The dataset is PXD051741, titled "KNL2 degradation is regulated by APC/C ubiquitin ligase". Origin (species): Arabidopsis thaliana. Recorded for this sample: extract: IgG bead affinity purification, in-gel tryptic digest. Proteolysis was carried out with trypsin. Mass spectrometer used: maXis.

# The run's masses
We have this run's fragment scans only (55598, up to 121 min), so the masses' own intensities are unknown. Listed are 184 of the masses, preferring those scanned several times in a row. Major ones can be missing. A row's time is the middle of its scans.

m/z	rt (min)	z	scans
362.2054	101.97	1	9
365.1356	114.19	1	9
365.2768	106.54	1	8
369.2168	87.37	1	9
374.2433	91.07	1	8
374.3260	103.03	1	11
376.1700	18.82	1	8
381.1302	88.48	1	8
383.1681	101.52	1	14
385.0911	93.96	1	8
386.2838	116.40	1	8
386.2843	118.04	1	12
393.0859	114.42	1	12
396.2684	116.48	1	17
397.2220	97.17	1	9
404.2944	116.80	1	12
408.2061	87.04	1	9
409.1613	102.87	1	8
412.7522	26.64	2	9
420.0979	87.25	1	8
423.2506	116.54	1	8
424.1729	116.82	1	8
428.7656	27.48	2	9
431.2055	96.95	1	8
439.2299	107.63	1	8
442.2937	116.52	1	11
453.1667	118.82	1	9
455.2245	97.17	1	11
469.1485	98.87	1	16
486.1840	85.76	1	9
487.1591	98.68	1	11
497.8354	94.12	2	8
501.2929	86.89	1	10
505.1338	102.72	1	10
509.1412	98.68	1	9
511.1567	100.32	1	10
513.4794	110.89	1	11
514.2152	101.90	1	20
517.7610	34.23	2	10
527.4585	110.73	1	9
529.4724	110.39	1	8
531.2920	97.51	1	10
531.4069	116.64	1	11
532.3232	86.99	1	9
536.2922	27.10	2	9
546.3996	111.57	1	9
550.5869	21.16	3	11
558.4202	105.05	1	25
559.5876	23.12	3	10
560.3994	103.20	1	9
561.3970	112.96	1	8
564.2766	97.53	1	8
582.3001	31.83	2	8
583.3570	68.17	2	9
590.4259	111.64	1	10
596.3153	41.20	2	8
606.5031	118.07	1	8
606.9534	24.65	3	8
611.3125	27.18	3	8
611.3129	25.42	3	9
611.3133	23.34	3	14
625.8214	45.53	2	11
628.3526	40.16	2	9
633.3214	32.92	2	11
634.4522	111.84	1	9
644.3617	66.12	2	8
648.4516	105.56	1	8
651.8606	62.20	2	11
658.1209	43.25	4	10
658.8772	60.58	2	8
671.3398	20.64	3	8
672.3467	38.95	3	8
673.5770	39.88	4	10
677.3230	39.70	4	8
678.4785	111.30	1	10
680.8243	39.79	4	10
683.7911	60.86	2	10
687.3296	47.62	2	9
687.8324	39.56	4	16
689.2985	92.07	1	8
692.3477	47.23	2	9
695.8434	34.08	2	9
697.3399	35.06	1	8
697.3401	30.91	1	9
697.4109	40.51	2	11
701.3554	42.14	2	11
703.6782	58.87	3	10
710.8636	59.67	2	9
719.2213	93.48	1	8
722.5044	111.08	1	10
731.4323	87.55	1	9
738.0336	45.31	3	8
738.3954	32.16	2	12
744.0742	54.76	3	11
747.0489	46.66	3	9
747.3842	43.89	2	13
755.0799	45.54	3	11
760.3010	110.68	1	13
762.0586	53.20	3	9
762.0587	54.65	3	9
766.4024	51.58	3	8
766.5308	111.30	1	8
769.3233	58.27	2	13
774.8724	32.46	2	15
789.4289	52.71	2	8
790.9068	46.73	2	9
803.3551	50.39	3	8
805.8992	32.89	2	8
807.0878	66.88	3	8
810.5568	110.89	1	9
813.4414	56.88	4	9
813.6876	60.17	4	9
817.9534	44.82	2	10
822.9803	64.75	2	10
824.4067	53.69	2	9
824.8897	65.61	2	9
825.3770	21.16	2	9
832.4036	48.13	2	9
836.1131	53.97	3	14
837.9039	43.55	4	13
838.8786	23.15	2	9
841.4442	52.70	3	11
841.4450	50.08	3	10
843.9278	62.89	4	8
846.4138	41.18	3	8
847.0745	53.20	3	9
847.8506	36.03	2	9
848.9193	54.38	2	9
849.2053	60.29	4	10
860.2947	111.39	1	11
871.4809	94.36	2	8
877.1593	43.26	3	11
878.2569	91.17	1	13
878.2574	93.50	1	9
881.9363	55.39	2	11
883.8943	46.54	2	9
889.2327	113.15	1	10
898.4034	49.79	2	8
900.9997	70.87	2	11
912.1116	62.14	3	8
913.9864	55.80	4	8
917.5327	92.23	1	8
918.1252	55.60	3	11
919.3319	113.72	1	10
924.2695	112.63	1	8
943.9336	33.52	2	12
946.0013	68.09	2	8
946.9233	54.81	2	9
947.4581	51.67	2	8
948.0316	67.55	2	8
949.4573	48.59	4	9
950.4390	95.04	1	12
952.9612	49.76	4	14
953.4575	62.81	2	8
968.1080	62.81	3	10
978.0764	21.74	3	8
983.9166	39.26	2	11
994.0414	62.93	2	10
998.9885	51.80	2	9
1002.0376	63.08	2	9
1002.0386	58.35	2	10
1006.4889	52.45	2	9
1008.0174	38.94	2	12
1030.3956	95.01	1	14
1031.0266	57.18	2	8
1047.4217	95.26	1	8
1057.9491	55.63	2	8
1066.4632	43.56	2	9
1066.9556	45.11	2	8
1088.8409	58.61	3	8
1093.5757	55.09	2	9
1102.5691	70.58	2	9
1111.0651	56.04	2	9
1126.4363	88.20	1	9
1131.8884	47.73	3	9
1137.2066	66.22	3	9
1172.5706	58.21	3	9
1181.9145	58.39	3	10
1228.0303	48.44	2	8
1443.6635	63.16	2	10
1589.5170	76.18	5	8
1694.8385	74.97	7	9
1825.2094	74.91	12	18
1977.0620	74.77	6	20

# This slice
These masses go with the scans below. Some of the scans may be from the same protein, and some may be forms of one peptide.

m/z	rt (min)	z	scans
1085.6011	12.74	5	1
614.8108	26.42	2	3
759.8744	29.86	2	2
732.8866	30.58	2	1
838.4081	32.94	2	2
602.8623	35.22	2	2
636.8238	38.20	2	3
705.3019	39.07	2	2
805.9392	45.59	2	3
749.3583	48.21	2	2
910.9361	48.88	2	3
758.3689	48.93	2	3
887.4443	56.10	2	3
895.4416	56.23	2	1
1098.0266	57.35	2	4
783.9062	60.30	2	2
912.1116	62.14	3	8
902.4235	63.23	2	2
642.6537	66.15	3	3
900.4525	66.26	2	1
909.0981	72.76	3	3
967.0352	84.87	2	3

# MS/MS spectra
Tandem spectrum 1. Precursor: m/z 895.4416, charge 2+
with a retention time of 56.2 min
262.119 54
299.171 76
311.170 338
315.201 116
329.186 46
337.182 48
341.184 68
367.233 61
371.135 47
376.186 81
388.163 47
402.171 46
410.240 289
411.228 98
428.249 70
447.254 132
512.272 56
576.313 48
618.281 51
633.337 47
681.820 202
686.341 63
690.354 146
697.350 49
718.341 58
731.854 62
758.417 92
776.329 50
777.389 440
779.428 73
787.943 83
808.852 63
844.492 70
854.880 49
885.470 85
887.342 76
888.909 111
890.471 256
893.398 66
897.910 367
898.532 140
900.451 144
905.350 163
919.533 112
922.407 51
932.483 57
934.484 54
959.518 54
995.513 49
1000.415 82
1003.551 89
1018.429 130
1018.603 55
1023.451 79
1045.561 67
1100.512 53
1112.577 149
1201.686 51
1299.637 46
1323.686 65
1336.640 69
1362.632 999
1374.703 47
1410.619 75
Peak assignments: {"922.407": "y7", "1023.451": "y8 +T", "1362.632": "y11 +PEL", "681.820": "y11++", "428.249": "b4", "311.170": "b3-H2O", "410.240": "b4-H2O", "697.350": "int. PELTQQ"}
Proposed sequence: NLTVPELTQQM[+15.9949]WDAK
Estimated confidence: 90%
Source protein: Tubulin beta-7 chain (TUBB7, P29515)

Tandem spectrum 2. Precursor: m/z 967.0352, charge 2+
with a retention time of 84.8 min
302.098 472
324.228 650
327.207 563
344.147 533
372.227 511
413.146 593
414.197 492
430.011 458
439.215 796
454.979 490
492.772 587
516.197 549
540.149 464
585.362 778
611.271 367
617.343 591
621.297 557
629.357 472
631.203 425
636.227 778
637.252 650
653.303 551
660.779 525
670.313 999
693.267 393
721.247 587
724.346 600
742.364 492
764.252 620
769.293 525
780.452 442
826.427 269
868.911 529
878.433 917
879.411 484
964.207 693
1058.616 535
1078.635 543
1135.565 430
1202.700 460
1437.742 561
Peak assignments: {"780.452": "y6", "1078.635": "y10", "344.147": "b3 +LDD", "742.364": "b7", "611.271": "b6-H2O", "724.346": "b7-H2O"}
Proposed sequence: LDDVADLLGGALFLPLYK
Estimated confidence: 60%
Not ruled out: none of these (confidence 40%)
Source protein: Carotene epsilon-monooxygenase, chloroplastic (CYP97C1, Q6TBX7), if the peptide is right

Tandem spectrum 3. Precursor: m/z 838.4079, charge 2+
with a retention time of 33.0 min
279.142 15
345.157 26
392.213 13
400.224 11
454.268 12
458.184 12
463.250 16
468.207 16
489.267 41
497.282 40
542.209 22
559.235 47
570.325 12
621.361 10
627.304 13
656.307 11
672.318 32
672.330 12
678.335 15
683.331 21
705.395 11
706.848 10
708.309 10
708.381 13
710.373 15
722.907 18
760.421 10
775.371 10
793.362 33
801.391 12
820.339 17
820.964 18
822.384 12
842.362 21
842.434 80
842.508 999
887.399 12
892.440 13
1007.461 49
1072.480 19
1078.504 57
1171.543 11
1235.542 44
Peak assignments: {"392.213": "y4", "463.250": "y5 +A", "678.335": "y7 +SQ", "793.362": "y8 +D", "892.440": "y9 +V", "1007.461": "y10 +D", "1078.504": "y11 +A", "775.371": "y8-H2O", "468.207": "b5-NH3"}
Proposed sequence: ALENGLADVDSQAASSK
Estimated confidence: 90%
Source protein: Probable E3 ubiquitin-protein ligase ARI5 (ARI5, Q8L829)

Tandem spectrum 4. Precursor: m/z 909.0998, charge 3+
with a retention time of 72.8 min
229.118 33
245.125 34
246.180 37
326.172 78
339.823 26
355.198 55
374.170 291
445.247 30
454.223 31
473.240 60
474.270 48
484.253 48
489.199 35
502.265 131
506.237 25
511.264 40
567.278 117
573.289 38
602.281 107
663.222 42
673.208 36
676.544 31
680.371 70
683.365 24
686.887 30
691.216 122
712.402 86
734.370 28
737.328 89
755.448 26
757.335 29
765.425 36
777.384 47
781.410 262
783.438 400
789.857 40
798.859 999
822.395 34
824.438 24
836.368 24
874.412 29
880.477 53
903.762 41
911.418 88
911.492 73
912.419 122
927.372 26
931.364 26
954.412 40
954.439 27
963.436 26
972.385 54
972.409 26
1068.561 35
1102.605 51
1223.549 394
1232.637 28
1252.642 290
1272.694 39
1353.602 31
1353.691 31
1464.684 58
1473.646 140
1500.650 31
Peak assignments: {"246.180": "y2 +VK", "567.278": "y5 +GC[+47.9847]L", "781.410": "y7 +TL", "1068.561": "y10 +STV", "1252.642": "y12 +PS", "1353.691": "y13 +T", "355.198": "b4", "502.265": "b5 +F", "712.402": "b7 +PL", "783.438": "b8 +A", "1473.646": "b14", "484.253": "b5-H2O", "765.425": "b8-H2O", "474.270": "a5", "755.448": "a8", "573.289": "int. PSSTVT", "691.216": "int. PC[+57.0215]C[+57.0215]GDT"}
Proposed sequence: APSVFPLAPC[+57.0215]C[+57.0215]GDTPSSTVTLGC[+47.9847]LVK
Estimated confidence: 25%
Not ruled out: none of these (confidence 75%)

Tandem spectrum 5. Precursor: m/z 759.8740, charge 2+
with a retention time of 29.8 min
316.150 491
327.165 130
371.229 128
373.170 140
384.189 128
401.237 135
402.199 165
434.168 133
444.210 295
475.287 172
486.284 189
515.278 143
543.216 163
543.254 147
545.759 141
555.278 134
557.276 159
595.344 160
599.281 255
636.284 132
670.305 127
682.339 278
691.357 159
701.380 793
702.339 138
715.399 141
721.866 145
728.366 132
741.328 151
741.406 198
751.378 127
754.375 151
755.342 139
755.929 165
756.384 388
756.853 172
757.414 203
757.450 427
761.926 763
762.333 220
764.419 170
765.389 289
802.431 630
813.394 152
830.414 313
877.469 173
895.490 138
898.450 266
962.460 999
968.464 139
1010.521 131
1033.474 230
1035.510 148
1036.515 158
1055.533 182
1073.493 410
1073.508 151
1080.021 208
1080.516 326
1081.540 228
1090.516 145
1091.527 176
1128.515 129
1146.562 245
Peak assignments: {"475.287": "y4", "701.380": "y6 +PE", "802.431": "y7 +T", "962.460": "y8 +C[+57.0215]", "1090.516": "y9 +Q", "545.759": "y9++", "316.150": "b3 +LSD", "371.229": "y3-NH3", "1073.493": "y9-NH3", "444.210": "int. SDIQ", "555.278": "int. PESQL", "1091.527": "y9 isotope"}
Proposed sequence: LSDIQC[+57.0215]TPESQLK
Estimated confidence: 99%
Source protein: Probable E3 ubiquitin-protein ligase ARI5 (ARI5, Q8L829)

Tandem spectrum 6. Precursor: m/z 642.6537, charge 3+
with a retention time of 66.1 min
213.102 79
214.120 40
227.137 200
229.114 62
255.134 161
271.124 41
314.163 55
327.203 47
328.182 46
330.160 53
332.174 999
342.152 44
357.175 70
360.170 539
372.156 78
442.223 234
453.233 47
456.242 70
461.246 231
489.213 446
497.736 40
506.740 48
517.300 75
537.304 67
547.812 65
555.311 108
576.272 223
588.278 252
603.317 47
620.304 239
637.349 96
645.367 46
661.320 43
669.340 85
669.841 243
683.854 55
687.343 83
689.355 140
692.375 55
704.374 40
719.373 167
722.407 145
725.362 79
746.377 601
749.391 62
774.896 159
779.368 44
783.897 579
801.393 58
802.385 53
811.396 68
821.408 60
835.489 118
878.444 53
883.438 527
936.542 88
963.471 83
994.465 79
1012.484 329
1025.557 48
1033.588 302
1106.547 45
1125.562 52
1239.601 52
Peak assignments: {"461.246": "y4", "576.272": "y5 +D", "689.355": "y6 +I", "746.377": "y7 +G", "883.438": "y8 +H", "442.223": "y8++", "1012.484": "y9 +E", "506.740": "y9++", "1125.562": "y10 +L", "1239.601": "y11 +N", "620.304": "y11++", "669.841": "y12++ +V", "719.373": "y13++ +V", "783.897": "y14++ +E", "360.170": "b2 +[+26.0157]-FW", "489.213": "b3 +E", "588.278": "b4 +V", "687.343": "b5 +V", "801.393": "b6 +N", "994.465": "y9-H2O", "497.736": "y9-H2O++", "661.320": "y12-NH3++", "774.896": "y14-H2O++", "669.340": "b5-H2O", "332.174": "a2", "963.471": "parent++", "214.120": "int. VN", "327.203": "int. VNL", "357.175": "int. NLE", "456.242": "int. VNLE"}
Proposed sequence: [+26.0157]-FWEVVNLEHGIDQTGR
Estimated confidence: 80%
Not ruled out: none of these (confidence 20%)
Source protein: Tubulin beta-7 chain (TUBB7, P29515), if the peptide is right

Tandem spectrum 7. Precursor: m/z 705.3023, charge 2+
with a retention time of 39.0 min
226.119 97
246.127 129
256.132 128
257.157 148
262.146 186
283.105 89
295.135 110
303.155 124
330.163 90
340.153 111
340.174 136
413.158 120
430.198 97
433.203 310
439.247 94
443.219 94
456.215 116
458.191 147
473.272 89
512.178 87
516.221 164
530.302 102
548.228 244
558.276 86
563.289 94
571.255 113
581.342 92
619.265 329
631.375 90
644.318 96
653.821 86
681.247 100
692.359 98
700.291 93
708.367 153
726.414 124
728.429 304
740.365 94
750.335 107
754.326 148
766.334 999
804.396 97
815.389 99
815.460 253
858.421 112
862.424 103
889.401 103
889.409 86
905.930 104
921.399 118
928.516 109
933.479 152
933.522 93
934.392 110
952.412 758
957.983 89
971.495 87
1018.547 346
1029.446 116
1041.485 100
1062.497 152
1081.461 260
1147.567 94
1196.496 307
Peak assignments: {"433.203": "y3 +EER", "548.228": "y4 +D", "619.265": "y5 +A", "766.334": "y6 +F", "952.412": "y7 +W", "1081.461": "y8 +E", "1196.496": "y9 +D", "458.191": "b4", "934.392": "y7-H2O"}
Proposed sequence: VNDEWFADEER
Estimated confidence: 99%
Source protein: Probable E3 ubiquitin-protein ligase ARI5 (ARI5, Q8L829)

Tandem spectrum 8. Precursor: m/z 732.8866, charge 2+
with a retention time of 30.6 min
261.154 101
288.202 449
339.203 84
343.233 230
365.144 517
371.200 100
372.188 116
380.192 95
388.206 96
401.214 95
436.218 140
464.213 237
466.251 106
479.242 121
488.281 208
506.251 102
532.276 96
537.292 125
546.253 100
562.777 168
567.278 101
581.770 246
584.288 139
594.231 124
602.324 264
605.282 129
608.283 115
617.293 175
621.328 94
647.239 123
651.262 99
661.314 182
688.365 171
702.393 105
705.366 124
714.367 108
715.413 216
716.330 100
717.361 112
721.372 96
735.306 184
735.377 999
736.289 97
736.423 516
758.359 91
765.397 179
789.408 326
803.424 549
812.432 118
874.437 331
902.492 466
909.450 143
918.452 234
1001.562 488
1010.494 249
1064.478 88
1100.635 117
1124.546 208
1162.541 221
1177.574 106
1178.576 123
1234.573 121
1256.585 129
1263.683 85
Peak assignments: {"288.202": "y2 +IR", "532.276": "y4 +ED", "661.314": "y5 +E", "789.408": "y6 +K", "902.492": "y7 +L", "1001.562": "y8 +V", "1100.635": "y9 +V", "1263.683": "y10 +Y", "365.144": "b3 +SNY", "464.213": "b4 +V", "1177.574": "b10", "546.253": "b5-NH3", "436.218": "a4", "1178.576": "b10 isotope"}
Proposed sequence: SNYVVLKEEDIR
Estimated confidence: 99%
Source protein: Probable E3 ubiquitin-protein ligase ARI5 (ARI5, Q8L829)

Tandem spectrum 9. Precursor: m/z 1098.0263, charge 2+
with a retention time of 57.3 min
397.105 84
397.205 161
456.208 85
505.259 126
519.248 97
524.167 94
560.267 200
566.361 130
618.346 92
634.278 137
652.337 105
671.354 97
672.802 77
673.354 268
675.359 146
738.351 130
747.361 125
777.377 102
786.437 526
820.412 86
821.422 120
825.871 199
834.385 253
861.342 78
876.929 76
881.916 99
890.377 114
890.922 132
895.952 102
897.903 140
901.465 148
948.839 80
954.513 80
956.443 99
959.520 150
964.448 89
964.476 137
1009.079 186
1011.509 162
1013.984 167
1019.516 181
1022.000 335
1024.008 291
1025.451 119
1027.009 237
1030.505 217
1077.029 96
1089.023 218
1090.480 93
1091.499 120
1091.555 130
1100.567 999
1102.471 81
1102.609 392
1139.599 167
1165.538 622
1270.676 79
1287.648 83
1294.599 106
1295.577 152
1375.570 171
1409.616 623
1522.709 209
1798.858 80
Peak assignments: {"519.248": "y4", "634.278": "y5 +D", "747.361": "y6 +L", "1165.538": "y10", "1294.599": "y11 +E", "1409.616": "y12 +D", "1522.709": "y13 +I", "1798.858": "y15 +YL", "1013.984": "y17++ +DI", "397.205": "b4", "560.267": "b5 +Y", "673.354": "b6 +L", "786.437": "b7 +I", "901.465": "b8 +D", "1030.505": "b9 +E", "964.448": "y8-NH3", "890.922": "y15-H2O++", "1089.023": "parent-H2O++"}
Proposed sequence: PADIYLIDEPSAYLDSEQR
Estimated confidence: 99%
Source protein: ABC transporter E family member 2 (ABCE2, Q8LPJ4)

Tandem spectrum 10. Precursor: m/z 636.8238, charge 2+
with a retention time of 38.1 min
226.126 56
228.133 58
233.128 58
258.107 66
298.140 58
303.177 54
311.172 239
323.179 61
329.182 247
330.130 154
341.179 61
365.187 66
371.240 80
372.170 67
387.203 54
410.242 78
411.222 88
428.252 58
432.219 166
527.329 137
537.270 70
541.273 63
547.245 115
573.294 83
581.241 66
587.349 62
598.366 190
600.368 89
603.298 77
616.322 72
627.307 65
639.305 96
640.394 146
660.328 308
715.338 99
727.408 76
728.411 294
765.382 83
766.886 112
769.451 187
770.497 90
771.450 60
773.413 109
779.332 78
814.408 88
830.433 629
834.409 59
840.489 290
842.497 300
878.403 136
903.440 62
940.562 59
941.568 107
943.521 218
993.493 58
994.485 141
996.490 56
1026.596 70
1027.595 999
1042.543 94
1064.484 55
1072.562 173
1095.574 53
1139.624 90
Peak assignments: {"303.177": "y2 +QR", "432.219": "y3 +E", "547.245": "y4 +D", "660.328": "y5 +L", "773.413": "y6 +L", "830.433": "y7 +G", "943.521": "y8 +L", "1072.562": "y9 +E", "330.130": "b3 +AEE"}
Proposed sequence: AEELGLLDEQR
Estimated confidence: 99%
Source protein: Kinetochore protein NUF2 homolog (NUF2, Q8RXJ0)

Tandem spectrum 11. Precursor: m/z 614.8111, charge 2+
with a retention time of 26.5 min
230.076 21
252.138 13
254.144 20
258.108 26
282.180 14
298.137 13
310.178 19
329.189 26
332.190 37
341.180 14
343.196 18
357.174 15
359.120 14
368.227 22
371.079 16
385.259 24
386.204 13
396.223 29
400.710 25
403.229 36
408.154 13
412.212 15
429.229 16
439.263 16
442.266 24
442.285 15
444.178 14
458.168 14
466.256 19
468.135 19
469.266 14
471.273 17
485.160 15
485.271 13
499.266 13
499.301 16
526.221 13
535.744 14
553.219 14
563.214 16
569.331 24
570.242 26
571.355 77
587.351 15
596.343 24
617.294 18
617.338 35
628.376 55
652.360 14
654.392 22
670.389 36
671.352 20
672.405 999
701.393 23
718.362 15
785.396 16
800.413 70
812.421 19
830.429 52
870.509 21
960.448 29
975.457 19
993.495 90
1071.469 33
Peak assignments: {"332.190": "y3 +NAK", "403.229": "y4 +A", "870.509": "y9", "230.076": "b2 +ND", "359.120": "b3 +E", "386.204": "y4-NH3", "596.343": "y6-NH3", "485.160": "b5-H2O"}
Proposed sequence: NDESGIPIANAK
Estimated confidence: 90%
Source protein: Carotene epsilon-monooxygenase, chloroplastic (CYP97C1, Q6TBX7)

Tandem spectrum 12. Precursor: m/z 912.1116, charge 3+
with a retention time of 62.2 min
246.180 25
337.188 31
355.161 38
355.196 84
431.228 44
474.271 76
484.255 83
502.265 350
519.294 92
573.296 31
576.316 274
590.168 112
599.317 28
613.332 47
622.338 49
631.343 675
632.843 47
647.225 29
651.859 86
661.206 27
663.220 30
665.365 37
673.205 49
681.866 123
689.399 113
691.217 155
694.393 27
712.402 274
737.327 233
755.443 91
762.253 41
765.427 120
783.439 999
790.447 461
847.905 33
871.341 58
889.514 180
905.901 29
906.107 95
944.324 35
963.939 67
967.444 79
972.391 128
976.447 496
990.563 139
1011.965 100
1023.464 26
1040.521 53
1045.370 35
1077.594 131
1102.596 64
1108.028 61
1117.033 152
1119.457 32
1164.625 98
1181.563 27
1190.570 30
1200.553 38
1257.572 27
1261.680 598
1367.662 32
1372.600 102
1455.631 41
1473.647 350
Peak assignments: {"246.180": "y2 +VK", "519.294": "y4 +C[+57.0215]L", "576.316": "y5 +G", "689.399": "y6 +L", "790.447": "y7 +T", "889.514": "y8 +V", "990.563": "y9 +T", "1077.594": "y10 +S", "1164.625": "y11 +S", "1261.680": "y12 +P", "631.343": "y12++", "681.866": "y13++ +T", "847.905": "y16++ +C[+57.0215]GD", "976.447": "y18++ +PC[+57.0215]", "1011.965": "y19++ +A", "1117.033": "y21++ +PL", "1190.570": "y22++ +F", "355.196": "b4", "502.265": "b5 +F", "599.317": "b6 +P", "712.402": "b7 +L", "783.439": "b8 +A", "1040.521": "b10 +PC[+57.0215]", "1200.553": "b11 +C[+57.0215]", "1257.572": "b12 +G", "1372.600": "b13 +D", "1473.647": "b14 +T", "622.338": "y12-H2O++", "967.444": "y18-H2O++", "1108.028": "y21-H2O++", "1181.563": "y22-H2O++", "337.188": "b4-H2O", "484.255": "b5-H2O", "694.393": "b7-H2O", "765.427": "b8-H2O", "1455.631": "b14-H2O", "474.271": "a5", "755.443": "a8", "906.107": "parent-H2O+++", "1367.662": "parent++", "431.228": "int. PSVF", "590.168": "int. PC[+57.0215]C[+57.0215]GD", "691.217": "int. PC[+57.0215]C[+57.0215]GDT"}
Proposed sequence: APSVFPLAPC[+57.0215]C[+57.0215]GDTPSSTVTLGC[+57.0215]LVK
Estimated confidence: 98%

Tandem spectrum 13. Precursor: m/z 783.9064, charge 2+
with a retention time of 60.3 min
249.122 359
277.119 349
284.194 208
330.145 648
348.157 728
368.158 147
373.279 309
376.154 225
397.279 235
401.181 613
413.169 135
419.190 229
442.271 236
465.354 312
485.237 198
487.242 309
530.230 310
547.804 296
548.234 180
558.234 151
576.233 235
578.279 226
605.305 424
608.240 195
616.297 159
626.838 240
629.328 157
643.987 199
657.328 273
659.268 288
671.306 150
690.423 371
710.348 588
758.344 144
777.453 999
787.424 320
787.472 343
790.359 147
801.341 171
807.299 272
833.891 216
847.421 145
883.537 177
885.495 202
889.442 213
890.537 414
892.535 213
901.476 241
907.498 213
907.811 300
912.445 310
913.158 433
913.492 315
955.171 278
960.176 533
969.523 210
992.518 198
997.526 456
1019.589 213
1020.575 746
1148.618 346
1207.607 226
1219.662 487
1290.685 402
Peak assignments: {"373.279": "y3 +LIK", "690.423": "y6 +SMV", "777.453": "y7 +S", "890.537": "y8 +I", "1019.589": "y9 +E", "1148.618": "y10 +E", "1219.662": "y11 +A", "1290.685": "y12 +A", "277.119": "b2 +EF", "348.157": "b3 +A", "419.190": "b4 +A", "548.234": "b5 +E", "790.359": "b7 +EI", "330.145": "b3-H2O", "401.181": "b4-H2O", "530.230": "b5-H2O", "659.268": "b6-H2O", "249.122": "a2"}
Proposed sequence: EFAAEEISSMVLIK
Estimated confidence: 99%
Source protein: Heat shock 70 kDa protein 1 (HSP70-1, P22953)

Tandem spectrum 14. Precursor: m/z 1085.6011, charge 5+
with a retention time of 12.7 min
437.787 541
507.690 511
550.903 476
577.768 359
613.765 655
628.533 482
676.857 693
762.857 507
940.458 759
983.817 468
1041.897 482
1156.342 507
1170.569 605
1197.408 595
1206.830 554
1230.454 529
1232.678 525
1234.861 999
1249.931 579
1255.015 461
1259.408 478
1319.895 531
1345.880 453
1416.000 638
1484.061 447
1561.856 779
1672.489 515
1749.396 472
Peak assignments: nothing assigned
Proposed sequence: no peptide assigned

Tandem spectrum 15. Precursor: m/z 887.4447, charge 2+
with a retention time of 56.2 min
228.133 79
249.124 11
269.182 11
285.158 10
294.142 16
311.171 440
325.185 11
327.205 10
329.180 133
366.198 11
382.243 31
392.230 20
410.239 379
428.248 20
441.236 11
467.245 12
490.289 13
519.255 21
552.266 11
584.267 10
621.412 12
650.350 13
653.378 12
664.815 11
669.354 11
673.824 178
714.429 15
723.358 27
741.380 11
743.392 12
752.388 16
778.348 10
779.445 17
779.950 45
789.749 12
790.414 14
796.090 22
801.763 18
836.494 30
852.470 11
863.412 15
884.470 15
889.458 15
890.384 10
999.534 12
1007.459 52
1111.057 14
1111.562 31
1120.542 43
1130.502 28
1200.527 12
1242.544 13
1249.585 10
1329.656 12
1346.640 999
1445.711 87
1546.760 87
Against scan 1, this peptide measures about 15.99 Da lighter. The peaks in common include that scan's b4. Moved by the same mass, divided by the ion's charge: that scan's y8 to 1007.459, y11 to 1346.640, y11++ to 673.824.
Peak assignments: {"519.255": "y4", "778.348": "y6 +QM", "1007.459": "y8 +TQ", "1120.542": "y9 +L", "1249.585": "y10 +E", "1346.640": "y11 +P", "673.824": "y11++", "1445.711": "y12 +V", "723.358": "y12++", "1546.760": "y13 +T", "228.133": "b2 +NL", "329.180": "b3 +T", "428.248": "b4 +V", "552.266": "y9-NH3++", "664.815": "y11-H2O++", "311.171": "b3-H2O", "410.239": "b4-H2O", "441.236": "int. PELT"}
Proposed sequence: NLTVPELTQQMWDAK
Estimated confidence: 99%
Source protein: Tubulin beta-7 chain (TUBB7, P29515)

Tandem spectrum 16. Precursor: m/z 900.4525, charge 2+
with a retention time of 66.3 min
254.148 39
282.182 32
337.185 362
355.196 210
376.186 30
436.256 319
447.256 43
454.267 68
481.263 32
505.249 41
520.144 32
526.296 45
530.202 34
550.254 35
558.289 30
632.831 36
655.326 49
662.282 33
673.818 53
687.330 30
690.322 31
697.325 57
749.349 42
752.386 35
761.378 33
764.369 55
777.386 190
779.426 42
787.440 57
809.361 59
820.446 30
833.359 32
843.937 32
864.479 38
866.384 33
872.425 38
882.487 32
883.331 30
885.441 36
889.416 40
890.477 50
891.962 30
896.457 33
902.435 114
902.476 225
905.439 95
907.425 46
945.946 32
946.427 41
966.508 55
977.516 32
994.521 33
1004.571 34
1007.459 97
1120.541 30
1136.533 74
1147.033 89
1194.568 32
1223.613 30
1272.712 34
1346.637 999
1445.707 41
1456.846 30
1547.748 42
Peak assignments: {"1007.459": "y8", "1120.541": "y9 +L", "1346.637": "y11 +PE", "673.818": "y11++", "1445.707": "y12 +V", "254.148": "b2 +[+26.0157]-NL", "355.196": "b3 +T", "454.267": "b4 +V", "337.185": "b3-H2O", "436.256": "b4-H2O"}
Proposed sequence: [+26.0157]-NLTVPELTQQMWDAK
Estimated confidence: 40%
Not ruled out: none of these (confidence 60%)
Source protein: Tubulin beta-7 chain (TUBB7, P29515), if the peptide is right

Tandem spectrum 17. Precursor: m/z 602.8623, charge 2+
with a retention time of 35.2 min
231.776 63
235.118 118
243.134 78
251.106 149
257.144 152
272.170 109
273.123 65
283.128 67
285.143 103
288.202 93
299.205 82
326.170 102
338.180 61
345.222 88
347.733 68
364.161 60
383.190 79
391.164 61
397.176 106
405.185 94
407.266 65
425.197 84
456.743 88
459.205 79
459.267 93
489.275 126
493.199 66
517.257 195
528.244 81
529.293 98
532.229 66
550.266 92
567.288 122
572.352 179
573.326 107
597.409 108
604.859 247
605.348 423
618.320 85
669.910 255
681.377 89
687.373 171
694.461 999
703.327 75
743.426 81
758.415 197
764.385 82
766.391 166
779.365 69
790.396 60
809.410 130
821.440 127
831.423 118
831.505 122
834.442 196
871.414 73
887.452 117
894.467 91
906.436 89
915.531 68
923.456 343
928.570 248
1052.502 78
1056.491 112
Peak assignments: {"288.202": "y2 +IR", "597.409": "y5 +PVL", "299.205": "y5++", "694.461": "y6 +P", "347.733": "y6++", "831.505": "y7 +H", "928.570": "y8 +P", "459.267": "b8++", "687.373": "b6-H2O", "407.266": "int. PPVL"}
Proposed sequence: LYPHPPVLIR
Estimated confidence: 99%
Source protein: Carotene epsilon-monooxygenase, chloroplastic (CYP97C1, Q6TBX7)

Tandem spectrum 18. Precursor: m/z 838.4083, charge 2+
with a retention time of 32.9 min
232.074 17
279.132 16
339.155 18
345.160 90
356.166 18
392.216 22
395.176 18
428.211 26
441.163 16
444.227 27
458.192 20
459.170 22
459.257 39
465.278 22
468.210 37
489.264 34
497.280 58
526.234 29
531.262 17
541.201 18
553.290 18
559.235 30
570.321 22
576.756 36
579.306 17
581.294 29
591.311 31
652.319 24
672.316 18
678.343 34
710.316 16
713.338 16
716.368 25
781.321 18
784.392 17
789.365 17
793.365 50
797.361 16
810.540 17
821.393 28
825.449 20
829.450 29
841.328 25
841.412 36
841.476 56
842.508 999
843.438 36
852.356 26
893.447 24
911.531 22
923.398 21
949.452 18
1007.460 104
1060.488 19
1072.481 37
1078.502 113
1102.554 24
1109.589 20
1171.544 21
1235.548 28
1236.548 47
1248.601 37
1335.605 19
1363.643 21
The same precursor as scan 3 and at about the same time. The peaks in common include that scan's y4, y7, y8, y10 and y11.
Peak assignments: {"392.216": "y4", "591.311": "y6 +QA", "678.343": "y7 +S", "793.365": "y8 +D", "1007.460": "y10 +DV", "1078.502": "y11 +A", "1248.601": "y13 +GL", "428.211": "b4", "784.392": "b8", "1060.488": "y11-H2O", "468.210": "b5-NH3", "581.294": "b6-NH3", "652.319": "b7-NH3"}
Proposed sequence: ALENGLADVDSQAASSK
Estimated confidence: 99%
Source protein: Probable E3 ubiquitin-protein ligase ARI5 (ARI5, Q8L829)

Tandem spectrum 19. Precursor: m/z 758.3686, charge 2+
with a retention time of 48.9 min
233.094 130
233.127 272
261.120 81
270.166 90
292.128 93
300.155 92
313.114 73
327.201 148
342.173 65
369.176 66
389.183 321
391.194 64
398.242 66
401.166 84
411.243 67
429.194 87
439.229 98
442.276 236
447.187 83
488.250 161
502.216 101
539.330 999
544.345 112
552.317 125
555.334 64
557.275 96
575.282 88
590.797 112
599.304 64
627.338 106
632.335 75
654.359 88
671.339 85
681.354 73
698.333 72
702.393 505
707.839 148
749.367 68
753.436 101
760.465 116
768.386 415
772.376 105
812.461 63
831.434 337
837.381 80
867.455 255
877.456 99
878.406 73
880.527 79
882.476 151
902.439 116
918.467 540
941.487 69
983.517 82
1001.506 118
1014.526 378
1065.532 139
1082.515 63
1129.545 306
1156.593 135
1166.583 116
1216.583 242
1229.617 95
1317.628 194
Peak assignments: {"439.229": "y3 +YTR", "552.317": "y4 +L", "681.354": "y5 +E", "768.386": "y6 +S", "867.455": "y7 +V", "1014.526": "y8 +F", "1129.545": "y9 +D", "1216.583": "y10 +S", "1317.628": "y11 +T", "707.839": "y12++ +P", "300.155": "b3 +TPT", "502.216": "b5 +SD", "369.176": "b4-H2O", "749.367": "parent-H2O++", "401.166": "int. PTSD"}
Proposed sequence: TPTSDFVSELYTR
Estimated confidence: 99%
Source protein: Kinetochore protein NUF2 homolog (NUF2, Q8RXJ0)

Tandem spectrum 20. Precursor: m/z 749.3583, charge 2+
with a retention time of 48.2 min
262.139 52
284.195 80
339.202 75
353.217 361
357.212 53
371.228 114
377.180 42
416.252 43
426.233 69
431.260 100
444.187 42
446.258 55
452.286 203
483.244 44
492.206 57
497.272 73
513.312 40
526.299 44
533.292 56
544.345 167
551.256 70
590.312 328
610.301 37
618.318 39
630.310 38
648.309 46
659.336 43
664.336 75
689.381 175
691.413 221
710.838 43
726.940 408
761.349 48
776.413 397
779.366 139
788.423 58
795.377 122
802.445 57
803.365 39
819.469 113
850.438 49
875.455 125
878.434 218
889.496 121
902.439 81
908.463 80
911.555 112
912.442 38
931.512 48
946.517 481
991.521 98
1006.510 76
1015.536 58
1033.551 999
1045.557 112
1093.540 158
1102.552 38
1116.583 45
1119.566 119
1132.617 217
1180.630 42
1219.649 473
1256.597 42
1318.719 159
Peak assignments: {"492.206": "y4", "648.309": "y5 +R", "795.377": "y6 +F", "908.463": "y7 +I", "1093.540": "y9 +GQ", "1256.597": "y10 +Y", "1006.510": "b9", "444.187": "b5-H2O"}
Proposed sequence: SGPYGQIFRPDNF
Estimated confidence: 90%
Source protein: Tubulin beta-7 chain (TUBB7, P29515) (or a close relative)

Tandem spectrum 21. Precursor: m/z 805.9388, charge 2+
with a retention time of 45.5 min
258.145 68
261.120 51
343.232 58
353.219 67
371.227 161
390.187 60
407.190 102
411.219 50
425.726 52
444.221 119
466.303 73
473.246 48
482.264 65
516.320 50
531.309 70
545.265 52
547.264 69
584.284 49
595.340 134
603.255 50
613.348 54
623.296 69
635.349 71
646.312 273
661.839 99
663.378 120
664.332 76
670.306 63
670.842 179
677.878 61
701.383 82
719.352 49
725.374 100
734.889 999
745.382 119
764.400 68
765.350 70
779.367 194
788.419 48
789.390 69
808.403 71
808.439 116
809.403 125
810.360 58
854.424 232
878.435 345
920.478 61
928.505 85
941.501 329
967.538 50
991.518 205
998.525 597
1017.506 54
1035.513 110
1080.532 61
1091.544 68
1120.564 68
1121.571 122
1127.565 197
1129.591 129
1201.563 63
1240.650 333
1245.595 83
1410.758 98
Peak assignments: {"444.221": "y4", "545.265": "y5 +T", "646.312": "y6 +T", "745.382": "y7 +V", "941.501": "y9 +PV", "998.525": "y10 +G", "1127.565": "y11 +E", "1240.650": "y12 +L", "1410.758": "y14 +GI", "258.145": "b3 +TVG", "371.227": "b4 +I", "613.348": "b6 +LE", "353.219": "b4-H2O", "466.303": "b5-H2O", "595.340": "b6-H2O", "343.232": "a4"}
Proposed sequence: TVGILEGPVVTTPDGR
Estimated confidence: 99%
Source protein: Probable E3 ubiquitin-protein ligase ARI5 (ARI5, Q8L829)

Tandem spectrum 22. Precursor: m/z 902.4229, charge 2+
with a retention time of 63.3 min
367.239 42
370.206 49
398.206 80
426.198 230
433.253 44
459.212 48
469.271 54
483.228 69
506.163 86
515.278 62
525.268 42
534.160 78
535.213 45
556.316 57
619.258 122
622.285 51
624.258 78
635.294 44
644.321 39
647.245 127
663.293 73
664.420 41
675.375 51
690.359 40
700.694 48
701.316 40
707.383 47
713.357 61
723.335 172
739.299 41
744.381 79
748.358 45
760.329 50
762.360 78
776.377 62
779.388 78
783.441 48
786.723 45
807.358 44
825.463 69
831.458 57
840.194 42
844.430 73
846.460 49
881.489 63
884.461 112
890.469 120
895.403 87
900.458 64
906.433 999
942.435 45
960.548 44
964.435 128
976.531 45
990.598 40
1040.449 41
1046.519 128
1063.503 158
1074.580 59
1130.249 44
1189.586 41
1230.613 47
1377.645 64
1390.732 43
Peak assignments: {"663.293": "y6", "762.360": "y7 +V", "964.435": "y9 +AM", "1063.503": "y10 +V", "426.198": "b4", "624.258": "b6-H2O", "723.335": "b7-H2O"}
Proposed sequence: [-17.0265]-QTNVESVVAMVDDNTAK
Estimated confidence: 90%
Source protein: Kinetochore protein NUF2 homolog (NUF2, Q8RXJ0)

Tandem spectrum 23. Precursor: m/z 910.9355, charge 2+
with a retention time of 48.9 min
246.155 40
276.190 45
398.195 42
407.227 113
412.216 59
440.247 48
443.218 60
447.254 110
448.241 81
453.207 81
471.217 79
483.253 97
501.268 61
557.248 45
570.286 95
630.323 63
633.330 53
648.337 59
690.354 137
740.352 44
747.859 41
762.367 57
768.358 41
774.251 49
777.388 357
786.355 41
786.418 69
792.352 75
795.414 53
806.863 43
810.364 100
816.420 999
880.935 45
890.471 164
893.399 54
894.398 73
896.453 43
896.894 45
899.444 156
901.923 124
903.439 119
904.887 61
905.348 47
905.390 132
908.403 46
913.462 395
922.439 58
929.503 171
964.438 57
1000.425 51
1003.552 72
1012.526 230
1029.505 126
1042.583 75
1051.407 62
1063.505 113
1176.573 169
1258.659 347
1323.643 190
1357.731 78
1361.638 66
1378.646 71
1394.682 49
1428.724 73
Relative to scan 22, the neutral mass is about 17.03 Da heavier. Recurring here: that scan's y7, y9 and y10.
Peak assignments: {"762.367": "y7", "893.399": "y8 +M", "964.438": "y9 +A", "1063.505": "y10 +V", "1378.646": "y13 +ESV", "740.352": "b7-H2O", "901.923": "parent-H2O++"}
Proposed sequence: QTNVESVVAMVDDNTAK
Estimated confidence: 90%
Source protein: Kinetochore protein NUF2 homolog (NUF2, Q8RXJ0)

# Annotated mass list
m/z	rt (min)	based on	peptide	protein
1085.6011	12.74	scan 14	unassigned	-
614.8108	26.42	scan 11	NDESGIPIANAK	CYP97C1
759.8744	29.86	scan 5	LSDIQC[+57.0215]TPESQLK	ARI5
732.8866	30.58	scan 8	SNYVVLKEEDIR	ARI5
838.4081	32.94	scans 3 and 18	ALENGLADVDSQAASSK	ARI5
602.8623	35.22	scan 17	LYPHPPVLIR	CYP97C1
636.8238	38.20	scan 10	AEELGLLDEQR	NUF2
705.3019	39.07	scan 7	VNDEWFADEER	ARI5
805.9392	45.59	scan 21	TVGILEGPVVTTPDGR	ARI5
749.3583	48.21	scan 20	SGPYGQIFRPDNF	TUBB7 (or a close relative)
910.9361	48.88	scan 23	QTNVESVVAMVDDNTAK	NUF2
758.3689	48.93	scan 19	TPTSDFVSELYTR	NUF2
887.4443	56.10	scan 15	NLTVPELTQQMWDAK	TUBB7
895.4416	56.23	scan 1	NLTVPELTQQM[+15.9949]WDAK	TUBB7
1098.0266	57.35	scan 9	PADIYLIDEPSAYLDSEQR	ABCE2
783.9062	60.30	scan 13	EFAAEEISSMVLIK	HSP70-1
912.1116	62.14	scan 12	APSVFPLAPC[+57.0215]C[+57.0215]GDTPSSTVTLGC[+57.0215]LVK	-
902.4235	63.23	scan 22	[-17.0265]-QTNVESVVAMVDDNTAK	NUF2
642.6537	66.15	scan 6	[+26.0157]-FWEVVNLEHGIDQTGR (uncertain)	TUBB7, if the peptide is right
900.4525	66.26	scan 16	[+26.0157]-NLTVPELTQQMWDAK (only a guess)	TUBB7, if the peptide is right
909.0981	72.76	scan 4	APSVFPLAPC[+57.0215]C[+57.0215]GDTPSSTVTLGC[+47.9847]LVK (only a guess)	-
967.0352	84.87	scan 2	LDDVADLLGGALFLPLYK (uncertain)	CYP97C1, if the peptide is right

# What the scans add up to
- Scans 1, 15 and 20: 2 peptides of Tubulin beta-7 chain (TUBB7, P29515). These scans cover residues 78-90 and 283-297 of its 449 residues. 1 of the peptides could also come from a close relative. Scans 6 and 16 may belong here too.
- Scans 3, 5, 7, 8, 18 and 21: 5 peptides of Probable E3 ubiquitin-protein ligase ARI5 (ARI5, Q8L829). These scans cover residues 53-64, 99-109, 113-128, 398-410 and 504-520 of its 552 residues.
- Scans 10, 19, 22 and 23: 3 peptides of Kinetochore protein NUF2 homolog (NUF2, Q8RXJ0). These scans cover residues 33-45, 139-149 and 384-400 of its 440 residues.
- Scans 11 and 17: 2 peptides of Carotene epsilon-monooxygenase, chloroplastic (CYP97C1, Q6TBX7). These scans cover residues 74-85 and 407-416 of its 539 residues. Scan 2 may belong here too.